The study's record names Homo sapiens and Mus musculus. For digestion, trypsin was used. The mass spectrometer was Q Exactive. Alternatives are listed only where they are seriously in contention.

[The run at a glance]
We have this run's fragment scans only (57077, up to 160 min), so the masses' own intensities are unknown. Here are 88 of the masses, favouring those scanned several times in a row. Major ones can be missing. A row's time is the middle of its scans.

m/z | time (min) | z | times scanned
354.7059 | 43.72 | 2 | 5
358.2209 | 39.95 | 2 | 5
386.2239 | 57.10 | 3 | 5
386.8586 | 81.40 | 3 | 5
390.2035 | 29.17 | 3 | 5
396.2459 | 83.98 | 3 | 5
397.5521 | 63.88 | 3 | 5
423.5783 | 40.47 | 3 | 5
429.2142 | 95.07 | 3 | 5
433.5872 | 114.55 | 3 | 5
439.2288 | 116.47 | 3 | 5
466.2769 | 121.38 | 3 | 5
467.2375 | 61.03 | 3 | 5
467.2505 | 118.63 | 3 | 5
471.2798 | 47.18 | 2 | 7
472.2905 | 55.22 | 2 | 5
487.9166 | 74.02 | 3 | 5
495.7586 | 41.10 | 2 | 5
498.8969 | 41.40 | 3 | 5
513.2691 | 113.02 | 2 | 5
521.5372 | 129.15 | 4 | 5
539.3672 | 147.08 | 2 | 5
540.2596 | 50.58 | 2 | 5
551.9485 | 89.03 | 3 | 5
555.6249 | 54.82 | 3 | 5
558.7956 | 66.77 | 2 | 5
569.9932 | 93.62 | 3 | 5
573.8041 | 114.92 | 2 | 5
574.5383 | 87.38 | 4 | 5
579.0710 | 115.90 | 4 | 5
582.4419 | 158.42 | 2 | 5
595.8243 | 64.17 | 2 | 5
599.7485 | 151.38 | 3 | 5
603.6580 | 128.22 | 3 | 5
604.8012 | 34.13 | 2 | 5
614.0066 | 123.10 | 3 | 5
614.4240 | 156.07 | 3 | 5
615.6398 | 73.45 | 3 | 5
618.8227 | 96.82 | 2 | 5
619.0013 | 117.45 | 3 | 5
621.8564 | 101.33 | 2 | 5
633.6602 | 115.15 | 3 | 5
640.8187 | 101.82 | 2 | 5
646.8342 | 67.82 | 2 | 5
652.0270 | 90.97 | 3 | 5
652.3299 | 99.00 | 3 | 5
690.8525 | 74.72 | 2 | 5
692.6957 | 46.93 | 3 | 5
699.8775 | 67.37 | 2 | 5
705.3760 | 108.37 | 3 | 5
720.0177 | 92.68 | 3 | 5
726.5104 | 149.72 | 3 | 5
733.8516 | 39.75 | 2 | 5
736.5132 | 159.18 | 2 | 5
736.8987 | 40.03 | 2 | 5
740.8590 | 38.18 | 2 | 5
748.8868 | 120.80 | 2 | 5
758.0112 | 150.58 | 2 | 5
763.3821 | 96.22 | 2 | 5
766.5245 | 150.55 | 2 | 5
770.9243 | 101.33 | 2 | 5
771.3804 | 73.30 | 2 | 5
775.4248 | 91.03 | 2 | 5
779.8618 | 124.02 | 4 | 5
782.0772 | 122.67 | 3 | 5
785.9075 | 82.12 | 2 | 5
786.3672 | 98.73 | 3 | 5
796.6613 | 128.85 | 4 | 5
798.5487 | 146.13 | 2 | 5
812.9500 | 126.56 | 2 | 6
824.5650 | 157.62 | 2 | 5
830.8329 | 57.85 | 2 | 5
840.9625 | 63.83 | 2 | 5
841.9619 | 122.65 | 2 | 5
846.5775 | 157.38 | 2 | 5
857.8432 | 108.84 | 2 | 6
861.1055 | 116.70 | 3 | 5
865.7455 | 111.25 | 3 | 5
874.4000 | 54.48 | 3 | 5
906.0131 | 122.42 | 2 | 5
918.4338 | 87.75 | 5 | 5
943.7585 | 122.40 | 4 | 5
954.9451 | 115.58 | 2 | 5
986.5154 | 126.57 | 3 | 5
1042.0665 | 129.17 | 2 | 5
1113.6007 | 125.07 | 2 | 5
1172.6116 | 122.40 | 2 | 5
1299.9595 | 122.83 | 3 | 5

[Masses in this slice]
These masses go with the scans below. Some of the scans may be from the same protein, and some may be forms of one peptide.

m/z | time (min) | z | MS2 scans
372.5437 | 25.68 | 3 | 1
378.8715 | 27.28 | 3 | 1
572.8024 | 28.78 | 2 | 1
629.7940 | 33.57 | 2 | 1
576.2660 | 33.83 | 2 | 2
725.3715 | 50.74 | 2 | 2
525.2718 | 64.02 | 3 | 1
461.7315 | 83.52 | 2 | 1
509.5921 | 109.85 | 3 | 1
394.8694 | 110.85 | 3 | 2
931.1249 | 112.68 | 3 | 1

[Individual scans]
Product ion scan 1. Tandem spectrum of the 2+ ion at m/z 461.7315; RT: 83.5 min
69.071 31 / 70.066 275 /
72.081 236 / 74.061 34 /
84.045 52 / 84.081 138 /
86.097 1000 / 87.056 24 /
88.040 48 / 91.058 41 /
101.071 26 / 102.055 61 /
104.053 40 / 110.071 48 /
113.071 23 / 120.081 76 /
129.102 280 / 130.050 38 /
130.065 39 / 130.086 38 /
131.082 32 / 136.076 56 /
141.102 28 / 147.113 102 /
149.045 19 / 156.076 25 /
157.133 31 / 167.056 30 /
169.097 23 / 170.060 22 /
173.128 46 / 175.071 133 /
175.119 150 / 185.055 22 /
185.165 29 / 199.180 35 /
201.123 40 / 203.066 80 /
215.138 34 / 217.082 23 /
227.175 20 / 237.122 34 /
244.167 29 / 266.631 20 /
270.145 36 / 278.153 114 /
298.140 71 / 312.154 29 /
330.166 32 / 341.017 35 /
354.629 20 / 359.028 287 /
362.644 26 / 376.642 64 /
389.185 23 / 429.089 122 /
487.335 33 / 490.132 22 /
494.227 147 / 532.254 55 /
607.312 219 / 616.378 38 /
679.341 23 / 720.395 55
Annotation:
- y1 +K, 147.113
- y2 +M, 278.153
- y4 +SE, 494.227
- y5 +L, 607.312
- y6 +I, 720.395
- b2 +DS, 203.066
- y1-H2O, 129.102
- y1-NH3, 130.086
- y3-H2O, 389.185
- b2-H2O, 185.055
- b3-H2O, 298.140
- a1, 88.040
- a2, 175.071
- int(SI-CO), 173.128
- int(IL-CO), 199.180
- int(SI), 201.123
- int(SE), 217.082
- int(IL), 227.175
- int(LSE-H2O), 312.154
- int(LSE), 330.166
- Imm-E-H2O, 84.045
- Imm-K-NH3, 84.081
- Imm-L/I, 86.097
- Imm-E, 102.055
- Imm-M, 104.053
Peptide call: DSILSEMK (99%)
From: Structural maintenance of chromosomes protein 3 (SMC3, Q9UQE7)

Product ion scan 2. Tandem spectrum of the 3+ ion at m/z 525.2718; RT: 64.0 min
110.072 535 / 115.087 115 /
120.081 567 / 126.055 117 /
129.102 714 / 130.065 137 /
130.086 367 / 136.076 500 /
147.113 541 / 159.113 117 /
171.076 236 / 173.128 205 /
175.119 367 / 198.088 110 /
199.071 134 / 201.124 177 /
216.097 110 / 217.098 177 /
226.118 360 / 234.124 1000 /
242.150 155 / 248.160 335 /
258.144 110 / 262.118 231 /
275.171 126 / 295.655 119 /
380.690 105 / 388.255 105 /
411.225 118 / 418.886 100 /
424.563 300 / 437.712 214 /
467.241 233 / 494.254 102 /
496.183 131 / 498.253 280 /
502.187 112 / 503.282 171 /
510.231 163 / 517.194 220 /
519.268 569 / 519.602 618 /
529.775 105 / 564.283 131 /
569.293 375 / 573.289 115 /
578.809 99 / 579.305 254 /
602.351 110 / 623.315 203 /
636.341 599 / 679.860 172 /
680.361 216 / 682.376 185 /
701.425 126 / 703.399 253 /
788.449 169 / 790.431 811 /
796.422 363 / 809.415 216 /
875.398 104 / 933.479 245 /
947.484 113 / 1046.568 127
Annotation:
- y1 +K, 147.113
- y2 +T, 248.160
- y3 +Y, 411.225
- y4 +S, 498.253
- y5 +A, 569.293
- y6 +L, 682.376
- y7 +N, 796.422
- y8 +H, 933.479
- y8++, 467.241
- y9 +L, 1046.568
- y11++ +PQ, 636.341
- y11+++, 424.563
- y12++ +S, 679.860
- b2 +QS, 216.097
- y1-H2O, 129.102
- y1-NH3, 130.086
- y10-H2O++, 578.809
- y10-NH3++, 579.305
- b2-H2O, 198.088
- b2-NH3, 199.071
- b5-H2O, 510.231
- b6-H2O, 623.315
- b7-H2O++, 380.690
- b8-NH3, 875.398
- b8-H2O++, 437.712
- b9-H2O++, 494.254
- b10-H2O++, 529.775
- b11-H2O++, 573.289
- parent-H2O+++, 519.268
- parent-NH3+++, 519.602
- int(PQ), 226.118
- int(QL), 242.150
- Imm-H, 110.072
- Imm-Y, 136.076
- y12++ isotope, 680.361
Peptide call: QSSPQLHNLASYTK (99%)
From: Dynamin-binding protein (DNMBP, Q6XZF7)

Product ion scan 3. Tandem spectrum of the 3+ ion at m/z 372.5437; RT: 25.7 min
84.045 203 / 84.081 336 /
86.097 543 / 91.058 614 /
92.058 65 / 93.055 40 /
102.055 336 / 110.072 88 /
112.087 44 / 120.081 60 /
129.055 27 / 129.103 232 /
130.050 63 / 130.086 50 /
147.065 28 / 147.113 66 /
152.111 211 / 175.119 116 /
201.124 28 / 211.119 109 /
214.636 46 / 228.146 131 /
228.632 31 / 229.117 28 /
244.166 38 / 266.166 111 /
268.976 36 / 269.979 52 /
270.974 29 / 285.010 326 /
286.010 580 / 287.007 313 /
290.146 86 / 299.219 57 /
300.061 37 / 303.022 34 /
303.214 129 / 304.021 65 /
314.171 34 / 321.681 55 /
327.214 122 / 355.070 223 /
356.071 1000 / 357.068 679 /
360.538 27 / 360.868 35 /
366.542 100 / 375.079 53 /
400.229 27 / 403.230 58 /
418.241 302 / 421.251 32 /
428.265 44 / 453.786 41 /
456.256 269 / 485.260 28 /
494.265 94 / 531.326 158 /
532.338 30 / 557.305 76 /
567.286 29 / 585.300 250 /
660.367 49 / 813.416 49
Annotation:
- y1 +K, 147.113
- y2 +R, 303.214
- y2++, 152.111
- y3 +D, 418.241
- y4 +L, 531.326
- y4++, 266.166
- y5 +E, 660.367
- b2 +AR, 228.146
- b3 +V, 327.214
- b4 +E, 456.256
- b4++, 228.632
- b5 +E, 585.300
- b7 +LD, 813.416
- b8++ +R, 485.260
- y1-H2O, 129.103
- y1-NH3, 130.086
- y3-H2O, 400.229
- y5-H2O++, 321.681
- b2-NH3, 211.119
- b5-H2O, 567.286
- a3, 299.219
- a4, 428.265
- a5, 557.305
- parent-H2O+++, 366.542
- Imm-E-H2O, 84.045
- Imm-K-NH3, 84.081
- Imm-L/I, 86.097
- Imm-E, 102.055
- Imm-R-NH3, 112.087
Peptide call: ARVEELDRK (99%)
From: Structural maintenance of chromosomes protein 3 (SMC3, Q9UQE7)

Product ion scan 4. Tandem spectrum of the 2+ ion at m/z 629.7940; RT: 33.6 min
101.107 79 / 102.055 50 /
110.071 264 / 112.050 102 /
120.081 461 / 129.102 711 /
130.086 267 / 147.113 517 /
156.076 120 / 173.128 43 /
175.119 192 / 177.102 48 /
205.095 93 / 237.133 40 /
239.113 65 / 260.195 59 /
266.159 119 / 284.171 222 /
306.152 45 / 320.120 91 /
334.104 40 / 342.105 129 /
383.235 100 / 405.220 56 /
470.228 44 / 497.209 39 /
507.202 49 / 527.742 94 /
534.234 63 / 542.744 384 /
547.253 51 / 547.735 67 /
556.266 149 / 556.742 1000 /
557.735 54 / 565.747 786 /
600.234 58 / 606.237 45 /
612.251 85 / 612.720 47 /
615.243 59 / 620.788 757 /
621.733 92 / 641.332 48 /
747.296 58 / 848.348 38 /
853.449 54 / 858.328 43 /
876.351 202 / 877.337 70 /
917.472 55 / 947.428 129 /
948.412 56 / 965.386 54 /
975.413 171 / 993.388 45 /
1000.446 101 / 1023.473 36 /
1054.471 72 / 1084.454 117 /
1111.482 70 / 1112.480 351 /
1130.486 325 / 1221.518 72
Annotation:
- y1 +K, 147.113
- y2 +H, 284.171
- y3 +V, 383.235
- y7, 917.472
- y8++ +D(na), 527.742
- y9++ +G, 556.266
- b2 +FG, 205.095
- b3 +D(na), 342.105
- b6 +YNK, 747.296
- b7 +E, 876.351
- b8 +V, 975.413
- b9 +H, 1112.480
- b9++, 556.742
- y1-H2O, 129.102
- y1-NH3, 130.086
- y2-H2O, 266.159
- y9-H2O++, 547.253
- b7-H2O, 858.328
- b9-H2O++, 547.735
- a2, 177.102
- a7, 848.348
- a8, 947.428
- parent-H2O++, 620.788
- int(VH), 237.133
- Imm-K, 101.107
- Imm-E, 102.055
- Imm-H, 110.071
- Imm-F, 120.081
Peptide call: FGDYNKEVHK plus a sodium ion in place of a proton (+21.982 Da), site not determined (90%)
From: Ezrin (EZR, P15311)

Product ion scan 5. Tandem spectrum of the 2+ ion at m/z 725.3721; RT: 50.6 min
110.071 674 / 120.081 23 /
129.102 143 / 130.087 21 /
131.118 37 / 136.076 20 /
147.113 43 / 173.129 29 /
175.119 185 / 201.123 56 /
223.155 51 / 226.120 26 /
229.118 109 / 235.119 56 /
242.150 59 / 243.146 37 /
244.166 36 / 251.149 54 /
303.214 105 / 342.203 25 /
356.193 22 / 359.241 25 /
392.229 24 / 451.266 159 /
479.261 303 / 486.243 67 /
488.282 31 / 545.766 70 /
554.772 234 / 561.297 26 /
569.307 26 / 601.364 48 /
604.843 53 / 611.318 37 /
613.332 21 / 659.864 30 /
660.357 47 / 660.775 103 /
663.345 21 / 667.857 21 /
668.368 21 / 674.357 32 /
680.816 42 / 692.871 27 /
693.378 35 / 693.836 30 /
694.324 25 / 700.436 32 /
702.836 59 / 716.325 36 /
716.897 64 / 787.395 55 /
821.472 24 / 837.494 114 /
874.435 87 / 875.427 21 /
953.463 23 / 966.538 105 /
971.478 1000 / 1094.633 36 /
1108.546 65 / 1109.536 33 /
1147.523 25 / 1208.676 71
Annotation:
- y1 +R, 175.119
- y2 +K, 303.214
- y4 +EE, 561.297
- y6 +PE, 787.395
- y8 +PS, 971.478
- y8++, 486.243
- y9 +H, 1108.546
- y9++, 554.772
- y10++ +L, 611.318
- y11++ +L, 667.857
- b2 +DL, 229.118
- b3 +L, 342.203
- b4 +H, 479.261
- b6 +PS, 663.345
- b10, 1147.523
- y8-H2O, 953.463
- y9-H2O++, 545.766
- a2, 201.123
- a4, 451.266
- int(LH-CO), 223.155
- int(HP), 235.119
- int(LH), 251.149
- Imm-H, 110.071
Peptide call: DLLHPSPEEEKR (99%)
From: Small ribosomal subunit protein eS27 (RPS27, P42677)

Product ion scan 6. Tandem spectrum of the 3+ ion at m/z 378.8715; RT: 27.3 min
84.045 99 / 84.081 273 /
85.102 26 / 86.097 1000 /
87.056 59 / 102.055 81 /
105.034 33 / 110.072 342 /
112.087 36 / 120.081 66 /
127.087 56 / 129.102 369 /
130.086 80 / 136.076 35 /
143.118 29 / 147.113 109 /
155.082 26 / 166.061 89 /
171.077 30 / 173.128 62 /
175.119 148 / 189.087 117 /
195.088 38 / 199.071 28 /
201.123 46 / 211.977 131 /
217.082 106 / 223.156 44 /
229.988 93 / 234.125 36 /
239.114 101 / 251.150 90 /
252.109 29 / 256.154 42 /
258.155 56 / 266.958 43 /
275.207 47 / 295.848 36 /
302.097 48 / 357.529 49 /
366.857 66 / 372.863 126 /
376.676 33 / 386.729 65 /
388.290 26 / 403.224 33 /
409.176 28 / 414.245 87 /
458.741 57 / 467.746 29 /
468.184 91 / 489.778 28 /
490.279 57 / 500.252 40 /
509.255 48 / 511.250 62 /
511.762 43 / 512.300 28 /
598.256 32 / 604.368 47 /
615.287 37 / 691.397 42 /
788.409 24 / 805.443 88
Annotation:
- y1 +K, 147.113
- y2 +K, 275.207
- y3 +I, 388.290
- y5 +SE, 604.368
- y6 +S, 691.397
- y7 +N, 805.443
- y7++, 403.224
- y8++ +E, 467.746
- b2 +LS, 201.123
- y1-H2O, 129.102
- y1-NH3, 130.086
- y7-NH3, 788.409
- y8-H2O++, 458.741
- a2, 173.128
- Imm-E-H2O, 84.045
- Imm-K-NH3, 84.081
- Imm-L/I, 86.097
- Imm-N, 87.056
- Imm-E, 102.055
Peptide call: LSENSSEIKK (99%)
From: Vacuolar protein sorting-associated protein 8 homolog (VPS8, Q8N3P4)

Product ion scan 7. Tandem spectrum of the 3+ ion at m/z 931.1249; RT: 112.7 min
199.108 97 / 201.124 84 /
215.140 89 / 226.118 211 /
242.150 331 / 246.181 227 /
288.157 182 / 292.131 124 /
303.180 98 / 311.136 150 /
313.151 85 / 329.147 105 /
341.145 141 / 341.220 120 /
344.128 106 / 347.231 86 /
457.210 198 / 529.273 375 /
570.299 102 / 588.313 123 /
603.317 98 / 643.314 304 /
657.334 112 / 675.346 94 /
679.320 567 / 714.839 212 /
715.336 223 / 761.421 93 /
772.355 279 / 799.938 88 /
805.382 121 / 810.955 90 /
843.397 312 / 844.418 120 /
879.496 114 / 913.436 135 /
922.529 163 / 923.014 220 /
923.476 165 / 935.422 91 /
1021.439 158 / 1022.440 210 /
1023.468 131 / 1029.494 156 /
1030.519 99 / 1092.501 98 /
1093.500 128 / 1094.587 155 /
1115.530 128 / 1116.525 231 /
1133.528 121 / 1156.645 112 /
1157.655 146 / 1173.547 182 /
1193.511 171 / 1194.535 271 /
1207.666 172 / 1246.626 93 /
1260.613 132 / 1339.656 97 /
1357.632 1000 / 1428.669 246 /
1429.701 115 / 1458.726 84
Annotation:
- y2 +QR, 303.180
- y4 +PE, 529.273
- y5 +N, 643.314
- y6 +E, 772.355
- y7 +A, 843.397
- y9 +VS, 1029.494
- y10 +S, 1116.525
- y11 +G, 1173.547
- y13 +PS, 1357.632
- y13++, 679.320
- y14 +A, 1428.669
- y14++, 714.839
- y25+++, 844.418
- b3-H2O, 344.128
- b4-H2O, 457.210
- b5-H2O, 570.299
- int(LS), 201.124
- int(TL), 215.140
- int(LSS), 288.157
- int(APSG), 313.151
- int(PSGS), 329.147
- int(ENP), 341.145
- y14++ isotope, 715.336
Peptide call: EMTLLSSQSSSLVAPSGSVSAENPEQR (90%)
From: Dynamin-binding protein (DNMBP, Q6XZF7)

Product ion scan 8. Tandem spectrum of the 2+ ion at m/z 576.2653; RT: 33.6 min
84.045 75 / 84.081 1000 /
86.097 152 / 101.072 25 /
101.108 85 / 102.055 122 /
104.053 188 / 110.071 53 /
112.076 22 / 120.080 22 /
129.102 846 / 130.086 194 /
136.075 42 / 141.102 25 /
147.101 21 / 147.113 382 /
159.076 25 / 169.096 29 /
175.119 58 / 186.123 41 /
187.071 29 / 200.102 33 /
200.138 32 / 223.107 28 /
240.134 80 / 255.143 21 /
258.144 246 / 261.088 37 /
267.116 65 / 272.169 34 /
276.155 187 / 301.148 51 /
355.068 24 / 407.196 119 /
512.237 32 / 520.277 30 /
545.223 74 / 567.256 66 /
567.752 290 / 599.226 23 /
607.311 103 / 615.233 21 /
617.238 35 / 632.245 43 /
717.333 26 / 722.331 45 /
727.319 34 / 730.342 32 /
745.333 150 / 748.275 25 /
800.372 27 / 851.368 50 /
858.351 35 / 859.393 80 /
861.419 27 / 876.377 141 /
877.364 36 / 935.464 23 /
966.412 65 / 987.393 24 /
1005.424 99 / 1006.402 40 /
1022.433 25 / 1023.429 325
Annotation:
- y1 +K, 147.113
- y2 +E, 276.155
- y3 +M, 407.196
- y4 +L, 520.277
- y5 +S, 607.311
- y6 +D, 722.331
- y7 +E, 851.368
- y8 +D, 966.412
- y9 +G, 1023.429
- b2 +KG, 186.123
- b3 +D, 301.148
- b5 +ED, 545.223
- b6 +S, 632.245
- b7 +L, 745.333
- b8 +M, 876.377
- b9 +E, 1005.424
- y1-H2O, 129.102
- y1-NH3, 130.086
- y2-H2O, 258.144
- y9-NH3, 1006.402
- b2-NH3, 169.096
- b6-NH3, 615.233
- b7-H2O, 727.319
- b8-H2O, 858.351
- b9-H2O, 987.393
- a1, 101.108
- parent-H2O++, 567.256
- parent-NH3++, 567.752
- int(ME), 261.088
- Imm-E-H2O, 84.045
- Imm-K-NH3, 84.081
- Imm-L/I, 86.097
- Imm-E, 102.055
- Imm-M, 104.053
Peptide call: KGDEDSLMEK (99%)
From: Dynamin-binding protein (DNMBP, Q6XZF7)

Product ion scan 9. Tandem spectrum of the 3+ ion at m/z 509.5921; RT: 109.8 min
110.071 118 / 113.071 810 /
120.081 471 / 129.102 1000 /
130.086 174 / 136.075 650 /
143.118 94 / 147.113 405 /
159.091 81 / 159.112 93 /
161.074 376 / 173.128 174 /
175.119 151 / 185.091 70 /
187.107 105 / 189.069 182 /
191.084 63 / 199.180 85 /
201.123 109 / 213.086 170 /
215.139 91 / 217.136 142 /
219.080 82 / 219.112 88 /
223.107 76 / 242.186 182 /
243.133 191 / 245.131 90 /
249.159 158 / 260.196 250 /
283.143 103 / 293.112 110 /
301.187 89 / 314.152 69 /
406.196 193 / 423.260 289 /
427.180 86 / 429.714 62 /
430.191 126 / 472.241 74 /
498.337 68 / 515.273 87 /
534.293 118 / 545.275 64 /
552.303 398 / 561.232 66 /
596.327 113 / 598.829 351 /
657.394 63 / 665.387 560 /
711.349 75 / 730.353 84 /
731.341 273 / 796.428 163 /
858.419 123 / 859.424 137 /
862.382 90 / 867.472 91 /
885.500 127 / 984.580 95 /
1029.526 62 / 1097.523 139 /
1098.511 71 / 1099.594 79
Annotation:
- y1 +K, 147.113
- y2 +L, 260.196
- y3 +Y, 423.260
- y4 +E, 552.303
- y5 +L, 665.387
- y6 +M, 796.428
- y7 +A, 867.472
- y9 +DN(deam), 1097.523
- b2 +GM, 189.069
- b5 +LKD, 545.275
- b7 +N(deam)A, 731.341
- b8 +M, 862.382
- y1-H2O, 129.102
- y1-NH3, 130.086
- y2-H2O, 242.186
- y4-H2O, 534.293
- a2, 161.074
- int(LEY), 406.196
- int(KDN(deam)A), 430.191
- int(LKDN(deam)), 472.241
- Imm-Y, 136.075
Peptide call: GMLKDN(deam)AMLEYLK (98%)
From: Ezrin (EZR, P15311)

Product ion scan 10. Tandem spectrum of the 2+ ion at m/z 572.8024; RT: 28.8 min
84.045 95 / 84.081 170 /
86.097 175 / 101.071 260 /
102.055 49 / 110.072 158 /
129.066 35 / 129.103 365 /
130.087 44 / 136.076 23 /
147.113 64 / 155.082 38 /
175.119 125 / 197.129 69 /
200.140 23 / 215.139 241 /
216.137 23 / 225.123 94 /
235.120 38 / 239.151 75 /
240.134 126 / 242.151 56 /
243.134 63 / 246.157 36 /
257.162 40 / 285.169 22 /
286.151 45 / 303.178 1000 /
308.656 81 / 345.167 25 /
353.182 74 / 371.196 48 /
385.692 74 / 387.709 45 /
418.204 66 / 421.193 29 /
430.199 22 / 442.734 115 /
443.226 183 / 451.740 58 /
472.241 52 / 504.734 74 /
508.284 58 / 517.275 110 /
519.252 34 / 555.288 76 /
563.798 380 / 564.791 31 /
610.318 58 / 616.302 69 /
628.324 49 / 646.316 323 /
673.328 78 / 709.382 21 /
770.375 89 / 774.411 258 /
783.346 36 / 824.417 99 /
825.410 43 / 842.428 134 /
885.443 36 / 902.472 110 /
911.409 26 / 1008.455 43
Annotation:
- y1 +R, 175.119
- y2 +Q, 303.178
- y3 +D, 418.204
- y4 +V, 517.275
- y5 +E, 646.316
- y6 +K, 774.411
- y6++, 387.709
- y7 +Q, 902.472
- y7++, 451.740
- y8++ +L, 508.284
- b2 +EL, 243.134
- b3 +Q, 371.196
- b5 +KE, 628.324
- b7 +VD, 842.428
- y2-H2O, 285.169
- y2-NH3, 286.151
- y7-NH3, 885.443
- y7-H2O++, 442.734
- y7-NH3++, 443.226
- b2-H2O, 225.123
- b3-H2O, 353.182
- b5-H2O, 610.318
- b6-H2O, 709.382
- b7-H2O, 824.417
- b7-NH3, 825.410
- a1, 102.055
- a2, 215.139
- parent-H2O++, 563.798
- int(LQ), 242.151
- int(QK), 257.162
- int(KEVD), 472.241
- Imm-E-H2O, 84.045
- Imm-K-NH3, 84.081
- Imm-L/I, 86.097
- Imm-Q, 101.071
Peptide call: ELQKEVDQR (99%)
From: Cdc42-interacting protein 4 (TRIP10, Q15642)
Apparently also in the isolation window: GPHHLDNSSPGPGSEAR, 3+, precursor 572.27. Ions: b2 155.082, y2 246.157, y5 519.252, y6 616.302, y7 673.328, y8 770.375

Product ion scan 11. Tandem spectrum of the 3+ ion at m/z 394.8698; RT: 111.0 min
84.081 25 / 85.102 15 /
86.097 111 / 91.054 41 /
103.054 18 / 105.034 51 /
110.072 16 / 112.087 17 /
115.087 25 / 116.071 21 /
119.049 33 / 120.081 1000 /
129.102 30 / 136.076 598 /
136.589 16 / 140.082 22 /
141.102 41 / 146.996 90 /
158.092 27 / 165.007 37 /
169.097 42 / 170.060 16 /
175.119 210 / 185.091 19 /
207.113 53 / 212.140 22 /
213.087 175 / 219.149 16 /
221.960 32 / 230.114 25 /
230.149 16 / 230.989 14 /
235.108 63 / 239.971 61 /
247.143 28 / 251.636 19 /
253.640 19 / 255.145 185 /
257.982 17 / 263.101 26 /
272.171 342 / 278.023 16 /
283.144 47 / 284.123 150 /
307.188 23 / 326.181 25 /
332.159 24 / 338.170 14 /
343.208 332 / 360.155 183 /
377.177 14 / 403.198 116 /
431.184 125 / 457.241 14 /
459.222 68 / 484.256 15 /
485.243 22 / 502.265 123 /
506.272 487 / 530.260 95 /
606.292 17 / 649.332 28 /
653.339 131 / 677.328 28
Annotation:
- y1 +R, 175.119
- y2 +P, 272.171
- y2++, 136.589
- y3 +A, 343.208
- y4 +Y, 506.272
- y4++, 253.640
- y5 +F, 653.339
- b2 +AP, 169.097
- b3 +D, 284.123
- b5 +FV, 530.260
- b6 +F, 677.328
- y1-NH3, 158.092
- y2-NH3, 255.145
- y3-NH3, 326.181
- a2, 141.102
- a5, 502.265
- a6, 649.332
- int(PD-CO), 185.091
- int(YA-CO), 207.113
- int(PD), 213.087
- int(FV-CO), 219.149
- int(YA), 235.108
- int(FV), 247.143
- int(DF), 263.101
- int(YAP), 332.159
- int(PDF), 360.155
- int(PDFV), 459.222
- int(PDFVF), 606.292
- Imm-R-NH3, 112.087
- Imm-F, 120.081
- Imm-Y, 136.076
Peptide call: APDFVFYAPR (99%)
From: Ezrin (EZR, P15311) (or a close relative)

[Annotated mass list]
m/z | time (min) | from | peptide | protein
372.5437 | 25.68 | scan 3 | ARVEELDRK | SMC3
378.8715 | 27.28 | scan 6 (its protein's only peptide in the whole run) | LSENSSEIKK | VPS8 (rests on one peptide)
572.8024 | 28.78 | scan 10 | ELQKEVDQR | TRIP10
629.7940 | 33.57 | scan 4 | FGDYNKEVHK, carrying a sodium ion in place of a proton (+21.982 Da) at an undetermined site | EZR
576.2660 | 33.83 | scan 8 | KGDEDSLMEK | DNMBP
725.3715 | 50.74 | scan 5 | DLLHPSPEEEKR | RPS27
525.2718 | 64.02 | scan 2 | QSSPQLHNLASYTK | DNMBP
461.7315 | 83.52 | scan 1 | DSILSEMK | SMC3
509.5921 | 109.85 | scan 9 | GMLKDN(deam)AMLEYLK | EZR
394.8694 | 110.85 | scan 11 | APDFVFYAPR | EZR (or a close relative)
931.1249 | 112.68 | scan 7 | EMTLLSSQSSSLVAPSGSVSAENPEQR | DNMBP

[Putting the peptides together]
- Scans 1 and 3: 2 peptides of Structural maintenance of chromosomes protein 3 (SMC3, Q9UQE7). These scans cover residues 446-454 and 733-740 of its 1217 residues.
- Scans 2, 7 and 8: 3 peptides of Dynamin-binding protein (DNMBP, Q6XZF7). These scans cover residues 494-507, 754-780 and 979-988 of its 1577 residues.
- Scans 4, 9 and 11: 3 peptides of Ezrin (EZR, P15311). These scans cover residues 134-143, 181-193 and 264-273 of its 586 residues. 1 of the peptides could also come from a close relative.